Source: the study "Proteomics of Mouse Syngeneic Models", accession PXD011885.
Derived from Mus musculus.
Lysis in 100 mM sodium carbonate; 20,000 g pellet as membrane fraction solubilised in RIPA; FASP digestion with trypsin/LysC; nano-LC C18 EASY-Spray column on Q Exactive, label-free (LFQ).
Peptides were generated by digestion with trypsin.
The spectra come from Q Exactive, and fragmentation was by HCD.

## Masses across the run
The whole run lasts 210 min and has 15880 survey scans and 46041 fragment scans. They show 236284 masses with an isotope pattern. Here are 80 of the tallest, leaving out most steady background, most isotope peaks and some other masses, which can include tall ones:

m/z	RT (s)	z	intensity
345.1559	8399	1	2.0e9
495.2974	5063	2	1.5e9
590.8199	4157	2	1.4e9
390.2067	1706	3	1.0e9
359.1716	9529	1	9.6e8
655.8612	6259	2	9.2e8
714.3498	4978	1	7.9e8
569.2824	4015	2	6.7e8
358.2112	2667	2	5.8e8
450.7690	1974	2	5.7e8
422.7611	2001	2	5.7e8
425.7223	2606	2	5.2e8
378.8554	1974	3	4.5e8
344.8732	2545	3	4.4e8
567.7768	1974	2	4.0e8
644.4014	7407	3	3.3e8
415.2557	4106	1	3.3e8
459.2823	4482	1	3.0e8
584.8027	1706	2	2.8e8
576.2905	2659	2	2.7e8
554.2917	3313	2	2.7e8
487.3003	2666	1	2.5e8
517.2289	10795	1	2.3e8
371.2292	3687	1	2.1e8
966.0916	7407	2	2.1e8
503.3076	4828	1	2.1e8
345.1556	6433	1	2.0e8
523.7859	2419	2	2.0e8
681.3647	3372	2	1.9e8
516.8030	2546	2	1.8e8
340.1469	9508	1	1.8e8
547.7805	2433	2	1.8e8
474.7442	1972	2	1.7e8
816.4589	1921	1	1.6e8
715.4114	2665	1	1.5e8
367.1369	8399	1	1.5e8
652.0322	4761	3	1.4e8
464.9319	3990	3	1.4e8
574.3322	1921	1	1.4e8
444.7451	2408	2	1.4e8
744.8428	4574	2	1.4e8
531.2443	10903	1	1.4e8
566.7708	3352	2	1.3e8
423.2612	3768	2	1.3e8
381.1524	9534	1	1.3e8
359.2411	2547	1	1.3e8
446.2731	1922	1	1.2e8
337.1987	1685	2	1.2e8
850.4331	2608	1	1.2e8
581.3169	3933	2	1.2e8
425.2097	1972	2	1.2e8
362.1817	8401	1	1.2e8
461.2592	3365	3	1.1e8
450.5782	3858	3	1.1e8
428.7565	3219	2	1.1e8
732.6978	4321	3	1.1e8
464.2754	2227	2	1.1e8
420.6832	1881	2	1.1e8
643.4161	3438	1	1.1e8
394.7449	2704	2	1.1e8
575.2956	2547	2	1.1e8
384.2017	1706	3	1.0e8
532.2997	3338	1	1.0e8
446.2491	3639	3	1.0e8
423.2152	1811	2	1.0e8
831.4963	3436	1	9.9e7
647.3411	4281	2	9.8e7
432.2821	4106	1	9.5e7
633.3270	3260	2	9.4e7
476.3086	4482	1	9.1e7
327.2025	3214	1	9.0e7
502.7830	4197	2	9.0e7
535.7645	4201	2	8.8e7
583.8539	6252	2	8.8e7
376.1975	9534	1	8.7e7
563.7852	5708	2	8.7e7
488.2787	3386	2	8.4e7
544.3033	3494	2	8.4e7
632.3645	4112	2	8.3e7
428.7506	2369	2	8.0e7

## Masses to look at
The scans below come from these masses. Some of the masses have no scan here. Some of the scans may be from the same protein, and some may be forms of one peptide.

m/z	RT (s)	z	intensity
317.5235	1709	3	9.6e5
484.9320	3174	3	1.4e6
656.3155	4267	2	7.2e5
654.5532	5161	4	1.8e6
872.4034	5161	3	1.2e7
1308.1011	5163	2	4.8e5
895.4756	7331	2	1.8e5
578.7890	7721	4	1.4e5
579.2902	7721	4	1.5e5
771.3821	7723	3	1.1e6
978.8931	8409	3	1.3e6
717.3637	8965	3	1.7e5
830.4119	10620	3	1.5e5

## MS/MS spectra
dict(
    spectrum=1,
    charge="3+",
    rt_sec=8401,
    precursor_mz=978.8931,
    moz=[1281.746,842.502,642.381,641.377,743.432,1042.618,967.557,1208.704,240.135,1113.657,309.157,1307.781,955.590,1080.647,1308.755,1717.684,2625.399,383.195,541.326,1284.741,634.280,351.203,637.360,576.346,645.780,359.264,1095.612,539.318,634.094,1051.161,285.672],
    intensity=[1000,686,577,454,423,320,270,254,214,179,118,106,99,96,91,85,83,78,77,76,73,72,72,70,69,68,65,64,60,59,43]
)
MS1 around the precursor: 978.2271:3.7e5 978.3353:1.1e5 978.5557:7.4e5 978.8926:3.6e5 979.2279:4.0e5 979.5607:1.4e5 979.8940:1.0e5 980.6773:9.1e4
Top candidate: no reliable match

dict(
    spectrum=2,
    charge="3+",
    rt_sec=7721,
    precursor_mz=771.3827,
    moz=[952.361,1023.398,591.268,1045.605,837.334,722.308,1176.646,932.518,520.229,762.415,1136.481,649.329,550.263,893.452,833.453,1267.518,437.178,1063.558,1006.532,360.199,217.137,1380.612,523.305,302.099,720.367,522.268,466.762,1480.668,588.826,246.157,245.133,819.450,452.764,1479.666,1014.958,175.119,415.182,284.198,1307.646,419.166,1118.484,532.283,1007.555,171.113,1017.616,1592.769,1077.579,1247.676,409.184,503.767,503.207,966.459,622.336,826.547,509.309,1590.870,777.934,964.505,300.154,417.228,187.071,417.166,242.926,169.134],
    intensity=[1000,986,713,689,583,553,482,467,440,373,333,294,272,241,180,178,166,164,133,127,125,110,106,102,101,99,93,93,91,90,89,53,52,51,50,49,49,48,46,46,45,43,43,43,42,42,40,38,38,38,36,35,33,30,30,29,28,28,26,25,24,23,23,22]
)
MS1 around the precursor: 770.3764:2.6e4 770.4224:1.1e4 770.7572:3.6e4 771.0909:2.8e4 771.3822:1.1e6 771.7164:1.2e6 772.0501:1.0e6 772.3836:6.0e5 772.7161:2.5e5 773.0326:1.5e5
Top candidate: LGIPDSHIVLMLADDMAC[Carbamidomethyl]NAR
Probability: 99%
Protein: GPI-anchor transamidase (Pigk, Q9CXY9)
Assignments:
* 171.113 = b2
* 175.119 = y1
* 187.071 = int(AD)
* 217.137 = int(LM-CO)
* 245.133 = int(LM)
* 246.157 = y2
* 284.198 = b3
* 300.154 = int(LAD)
* 302.099 = int(ADD)
* 360.199 = y3
* 415.182 = int(LADD)
* 417.228 = b8++
* 419.166 = y7++
* 437.178 = int(PDSH)
* 466.762 = b9++
* 503.207 = y4-NH3
* 520.229 = y4
* 523.305 = b10++
* 550.263 = int(PDSHI)
* 588.826 = b11++
* 591.268 = y5
* 649.329 = int(PDSHIV)
* 720.367 = b7
* 722.308 = y6
* 833.453 = b8
* 837.334 = y7
* 932.518 = b9
* 952.361 = y8
* 1014.958 = y18++
* 1017.616 = a10
* 1023.398 = y9
* 1045.605 = b10
* 1118.484 = y10-H2O
* 1136.481 = y10
* 1176.646 = b11
* 1267.518 = y11
* 1380.612 = y12
* 1479.666 = y13
* 1592.769 = y14

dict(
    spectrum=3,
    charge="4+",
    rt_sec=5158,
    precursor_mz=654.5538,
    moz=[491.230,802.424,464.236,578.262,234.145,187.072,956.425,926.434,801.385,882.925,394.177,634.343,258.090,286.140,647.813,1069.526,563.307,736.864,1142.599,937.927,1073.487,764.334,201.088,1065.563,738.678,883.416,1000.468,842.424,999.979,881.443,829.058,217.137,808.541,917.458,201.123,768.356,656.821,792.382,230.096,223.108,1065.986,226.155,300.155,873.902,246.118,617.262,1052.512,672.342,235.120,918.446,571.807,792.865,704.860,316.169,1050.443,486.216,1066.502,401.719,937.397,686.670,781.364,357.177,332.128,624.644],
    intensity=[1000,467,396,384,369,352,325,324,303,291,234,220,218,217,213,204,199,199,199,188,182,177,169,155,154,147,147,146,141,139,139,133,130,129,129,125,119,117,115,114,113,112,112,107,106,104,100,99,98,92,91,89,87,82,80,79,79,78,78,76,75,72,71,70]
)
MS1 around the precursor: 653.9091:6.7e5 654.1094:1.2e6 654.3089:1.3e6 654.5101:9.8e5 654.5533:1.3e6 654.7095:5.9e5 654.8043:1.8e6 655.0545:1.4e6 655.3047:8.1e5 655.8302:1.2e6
Top candidate: GEVAEMFSYEESNPKDPAAVTESK
Probability: 99%
Protein: a variant or close relative of Signal peptide peptidase (Hm13, Q9D8V0)
Assignments:
* 187.072 = b2
* 201.088 = int(AE)
* 201.123 = int(VT)
* 226.155 = int(PK)
* 234.145 = y2
* 286.140 = b3
* 300.155 = int(EVA)
* 332.128 = int(AEM)
* 357.177 = b4
* 401.719 = y8++
* 464.236 = y4
* 486.216 = b5
* 563.307 = y5
* 571.807 = y11++
* 617.262 = b6
* 634.343 = y6
* 672.342 = y13++
* 736.864 = y14++
* 764.334 = b7
* 792.382 = y15-H2O++
* 792.865 = y15-NH3++
* 801.385 = y15++
* 802.424 = y8
* 873.902 = y16-H2O++
* 882.925 = y16++
* 917.458 = y9
* 926.434 = y17++
* 999.979 = y18++
* 1142.599 = y11

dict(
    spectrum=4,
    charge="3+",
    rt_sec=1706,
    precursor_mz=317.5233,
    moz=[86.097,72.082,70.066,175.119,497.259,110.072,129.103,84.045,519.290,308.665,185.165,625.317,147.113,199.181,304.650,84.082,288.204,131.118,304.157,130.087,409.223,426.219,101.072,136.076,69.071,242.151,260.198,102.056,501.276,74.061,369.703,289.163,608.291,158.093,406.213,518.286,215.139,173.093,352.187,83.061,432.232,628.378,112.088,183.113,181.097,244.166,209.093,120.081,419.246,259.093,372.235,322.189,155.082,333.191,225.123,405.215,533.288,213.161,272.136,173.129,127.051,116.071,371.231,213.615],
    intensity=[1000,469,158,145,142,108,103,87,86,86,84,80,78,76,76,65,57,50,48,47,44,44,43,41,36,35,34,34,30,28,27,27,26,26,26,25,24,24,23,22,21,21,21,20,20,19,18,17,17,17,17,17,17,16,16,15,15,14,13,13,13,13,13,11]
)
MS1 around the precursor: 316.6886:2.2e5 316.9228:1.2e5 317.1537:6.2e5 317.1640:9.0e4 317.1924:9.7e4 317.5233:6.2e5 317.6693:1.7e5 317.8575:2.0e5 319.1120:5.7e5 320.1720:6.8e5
Top candidate: VLLQAHNR
Probability: 99%
Protein: Solute carrier family 25 member 16 (Slc25a16, Q8C0K5)
Assignments:
* 72.082 = imm V
* 84.045 = imm Q-NH3
* 86.097 = imm L/I
* 101.072 = imm Q
* 110.072 = imm H
* 112.088 = imm R-NH3
* 158.093 = y1-NH3
* 175.119 = y1
* 185.165 = a2
* 213.161 = b2
* 213.615 = y3++
* 242.151 = int(LQ)
* 272.136 = y2-NH3
* 289.163 = y2
* 304.650 = y5-NH3++
* 369.703 = y6++
* 426.219 = y3
* 497.259 = y4
* 608.291 = y5-NH3
* 625.317 = y5

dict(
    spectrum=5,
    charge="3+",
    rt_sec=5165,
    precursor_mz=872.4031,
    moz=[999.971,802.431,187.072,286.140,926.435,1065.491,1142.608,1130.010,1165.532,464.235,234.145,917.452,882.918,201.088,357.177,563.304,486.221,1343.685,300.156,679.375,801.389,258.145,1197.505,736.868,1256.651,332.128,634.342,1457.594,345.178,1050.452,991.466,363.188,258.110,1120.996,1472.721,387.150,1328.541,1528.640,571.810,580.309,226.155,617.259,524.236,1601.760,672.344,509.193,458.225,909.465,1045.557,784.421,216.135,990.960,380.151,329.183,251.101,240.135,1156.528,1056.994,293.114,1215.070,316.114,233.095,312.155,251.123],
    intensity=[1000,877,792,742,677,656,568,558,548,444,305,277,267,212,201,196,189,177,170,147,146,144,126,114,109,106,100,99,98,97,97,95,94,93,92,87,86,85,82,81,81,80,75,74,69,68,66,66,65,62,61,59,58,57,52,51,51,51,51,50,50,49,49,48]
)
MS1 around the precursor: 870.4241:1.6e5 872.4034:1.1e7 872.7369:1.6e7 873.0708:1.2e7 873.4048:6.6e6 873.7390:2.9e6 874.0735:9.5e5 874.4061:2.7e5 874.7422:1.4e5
The same neutral mass as scan 3, at another charge and at about the same time. The peaks in common include scan 3's y11, y11++, y13++, y14++, y15++, y16++, y17++ and y18++.
Top candidate: GEVAEMFSYEESNPKDPAAVTESK
Probability: 99%
Protein: a variant or close relative of Signal peptide peptidase (Hm13, Q9D8V0)
Assignments:
* 187.072 = b2
* 201.088 = int(AE)
* 216.135 = y2-H2O
* 226.155 = int(PK)
* 233.095 = int(SY-H2O)
* 234.145 = y2
* 240.135 = int(PAA)
* 251.101 = int(SY)
* 258.145 = a3
* 286.140 = b3
* 293.114 = int(YE)
* 300.156 = int(EVA)
* 329.183 = a4
* 332.128 = int(AEM)
* 345.178 = y3-H2O
* 357.177 = b4
* 363.188 = y3
* 458.225 = a5
* 464.235 = y4
* 486.221 = b5
* 509.193 = int(SYEE)
* 563.304 = y5
* 571.810 = y11++
* 580.309 = int(PKDPAA)
* 617.259 = b6
* 634.342 = y6
* 672.344 = y13++
* 736.868 = y14++
* 784.421 = y8-H2O
* 801.389 = y15++
* 802.431 = y8
* 882.918 = y16++
* 917.452 = y9
* 926.435 = y17++
* 990.960 = y18-H2O++
* 991.466 = y18-NH3++
* 999.971 = y18++
* 1045.557 = y10
* 1065.491 = y19++
* 1120.996 = y20-H2O++
* 1130.010 = y20++
* 1142.608 = y11
* 1156.528 = y21-H2O++
* 1165.532 = y21++
* 1215.070 = y22++
* 1256.651 = y12
* 1343.685 = y13
* 1472.721 = y14
* 1601.760 = y15

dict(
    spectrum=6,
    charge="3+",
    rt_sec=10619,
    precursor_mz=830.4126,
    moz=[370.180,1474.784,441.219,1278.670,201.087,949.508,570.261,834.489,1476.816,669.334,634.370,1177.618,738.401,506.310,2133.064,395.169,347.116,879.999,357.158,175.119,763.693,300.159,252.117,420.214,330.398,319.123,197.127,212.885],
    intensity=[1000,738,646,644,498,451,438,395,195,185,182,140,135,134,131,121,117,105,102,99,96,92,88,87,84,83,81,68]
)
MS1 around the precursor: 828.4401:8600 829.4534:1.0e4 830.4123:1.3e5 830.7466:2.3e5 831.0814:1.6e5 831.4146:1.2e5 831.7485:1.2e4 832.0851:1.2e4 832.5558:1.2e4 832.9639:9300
Top candidate: C[Pyro-carbamidomethyl]LIAEVWC[Carbamidomethyl]PVTDLDSIQFALR
Probability: 70%
Protein: V-type proton ATPase 116 kDa subunit a 1 (Atp6v0a1, Q9Z1G4), if the peptide is right
Assignments:
* 175.119 = y1
* 197.127 = int(PV)
* 201.087 = int(AE)
* 300.159 = int(AEV)
* 319.123 = int(WC[Carbamidomethyl]-CO)
* 347.116 = int(WC[Carbamidomethyl])
* 357.158 = int(C[Carbamidomethyl]PV)
* 370.180 = b3
* 441.219 = b4
* 506.310 = y4
* 570.261 = b5
* 634.370 = y5
* 669.334 = b6
* 834.489 = y7
* 949.508 = y8
* 1177.618 = y10
* 1278.670 = y11
* 1474.784 = y13

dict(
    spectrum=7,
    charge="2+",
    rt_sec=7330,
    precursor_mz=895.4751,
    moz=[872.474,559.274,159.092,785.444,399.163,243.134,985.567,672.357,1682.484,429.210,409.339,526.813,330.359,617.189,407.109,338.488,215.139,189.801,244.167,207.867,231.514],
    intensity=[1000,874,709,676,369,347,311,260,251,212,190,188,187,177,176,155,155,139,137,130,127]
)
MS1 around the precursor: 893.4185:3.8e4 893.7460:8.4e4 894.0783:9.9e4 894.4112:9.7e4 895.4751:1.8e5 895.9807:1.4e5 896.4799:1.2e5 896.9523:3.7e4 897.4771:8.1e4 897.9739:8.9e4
Top candidate: EISSMEKLHHPNIVR
Probability: 60%
Protein: Serine/threonine-protein kinase NIM1 (Nim1k, Q8BHI9), if the peptide is right
Assignments:
* 215.139 = a2
* 243.134 = b2
* 872.474 = y7
* 985.567 = y8

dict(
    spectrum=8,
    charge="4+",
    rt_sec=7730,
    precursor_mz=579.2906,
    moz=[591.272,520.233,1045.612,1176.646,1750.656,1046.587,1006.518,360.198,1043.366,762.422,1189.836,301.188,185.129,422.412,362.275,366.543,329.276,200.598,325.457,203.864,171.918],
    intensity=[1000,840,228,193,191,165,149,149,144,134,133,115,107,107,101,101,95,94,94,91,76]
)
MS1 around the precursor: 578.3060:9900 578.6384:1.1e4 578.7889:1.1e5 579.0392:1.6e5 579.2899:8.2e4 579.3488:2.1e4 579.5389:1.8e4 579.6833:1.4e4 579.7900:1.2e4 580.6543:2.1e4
Top candidate: LGIPDSHIVLMLADDMAC[Carbamidomethyl]NAR at M+2
Probability: 90%
Protein: GPI-anchor transamidase (Pigk, Q9CXY9)
Assignments:
* 185.129 = int(LA)
* 360.198 = y3
* 520.233 = y4
* 591.272 = y5
* 1045.612 = b10
* 1176.646 = b11

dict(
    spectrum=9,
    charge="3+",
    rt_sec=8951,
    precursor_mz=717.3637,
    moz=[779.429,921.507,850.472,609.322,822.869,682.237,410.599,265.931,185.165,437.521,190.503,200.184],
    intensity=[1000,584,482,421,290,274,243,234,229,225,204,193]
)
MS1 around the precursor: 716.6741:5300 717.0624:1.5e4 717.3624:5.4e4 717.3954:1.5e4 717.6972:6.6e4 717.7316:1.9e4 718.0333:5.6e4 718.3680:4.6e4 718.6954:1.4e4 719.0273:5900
Top candidate: TSVDPVAADLEMAAGLSDIFK
Probability: 60%
Protein: Coiled-coil domain-containing protein 127 (Ccdc127, Q3TC33), if the peptide is right
Assignments:
* 609.322 = y5
* 779.429 = y7
* 850.472 = y8
* 921.507 = y9

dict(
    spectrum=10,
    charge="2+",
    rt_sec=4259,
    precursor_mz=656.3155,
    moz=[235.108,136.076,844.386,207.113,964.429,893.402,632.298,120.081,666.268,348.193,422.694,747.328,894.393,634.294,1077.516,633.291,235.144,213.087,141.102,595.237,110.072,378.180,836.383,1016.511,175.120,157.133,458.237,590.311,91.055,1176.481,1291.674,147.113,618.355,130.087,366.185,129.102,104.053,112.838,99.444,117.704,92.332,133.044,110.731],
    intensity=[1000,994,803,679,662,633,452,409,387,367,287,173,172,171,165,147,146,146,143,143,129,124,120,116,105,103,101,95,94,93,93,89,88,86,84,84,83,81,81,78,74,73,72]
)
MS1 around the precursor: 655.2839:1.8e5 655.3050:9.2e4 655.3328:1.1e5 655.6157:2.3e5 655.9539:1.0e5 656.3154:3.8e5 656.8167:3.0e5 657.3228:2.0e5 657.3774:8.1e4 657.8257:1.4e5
Top candidate: SFLAGGIAGC[Carbamidomethyl]C[Carbamidomethyl]AK
Probability: 99%
Protein: Solute carrier family 25 member 16 (Slc25a16, Q8C0K5)
Assignments:
* 120.081 = imm F
* 129.102 = y1-H2O
* 130.087 = y1-NH3
* 133.044 = imm C(cam)
* 147.113 = y1
* 207.113 = a2
* 235.108 = b2
* 348.193 = b3
* 378.180 = y3
* 458.237 = b5-H2O
* 595.237 = y5
* 666.268 = y6
* 836.383 = y8
* 893.402 = y9
* 964.429 = y10
* 1077.516 = y11

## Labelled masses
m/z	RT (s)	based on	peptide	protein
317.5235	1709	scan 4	VLLQAHNR	Slc25a16
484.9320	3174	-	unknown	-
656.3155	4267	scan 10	SFLAGGIAGC[Carbamidomethyl]C[Carbamidomethyl]AK	Slc25a16
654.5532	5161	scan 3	GEVAEMFSYEESNPKDPAAVTESK	a variant or close relative of Hm13
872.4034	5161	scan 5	GEVAEMFSYEESNPKDPAAVTESK	a variant or close relative of Hm13
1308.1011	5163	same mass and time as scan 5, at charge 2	GEVAEMFSYEESNPKDPAAVTESK	a variant or close relative of Hm13
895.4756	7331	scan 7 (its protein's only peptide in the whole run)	EISSMEKLHHPNIVR (uncertain)	Nim1k, if the peptide is right (rests on one peptide)
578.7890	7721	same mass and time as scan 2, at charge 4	LGIPDSHIVLMLADDMAC[Carbamidomethyl]NAR	Pigk
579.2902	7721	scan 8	LGIPDSHIVLMLADDMAC[Carbamidomethyl]NAR at M+2	Pigk
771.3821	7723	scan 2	LGIPDSHIVLMLADDMAC[Carbamidomethyl]NAR	Pigk
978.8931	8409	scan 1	unknown	-
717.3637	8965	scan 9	TSVDPVAADLEMAAGLSDIFK (uncertain)	Ccdc127, if the peptide is right
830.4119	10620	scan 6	C[Pyro-carbamidomethyl]LIAEVWC[Carbamidomethyl]PVTDLDSIQFALR (uncertain)	Atp6v0a1, if the peptide is right

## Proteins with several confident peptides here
- Scans 4 and 10: 2 peptides of Solute carrier family 25 member 16 (Slc25a16, Q8C0K5). These scans cover residues 39-51 and 62-69 of its 332 residues.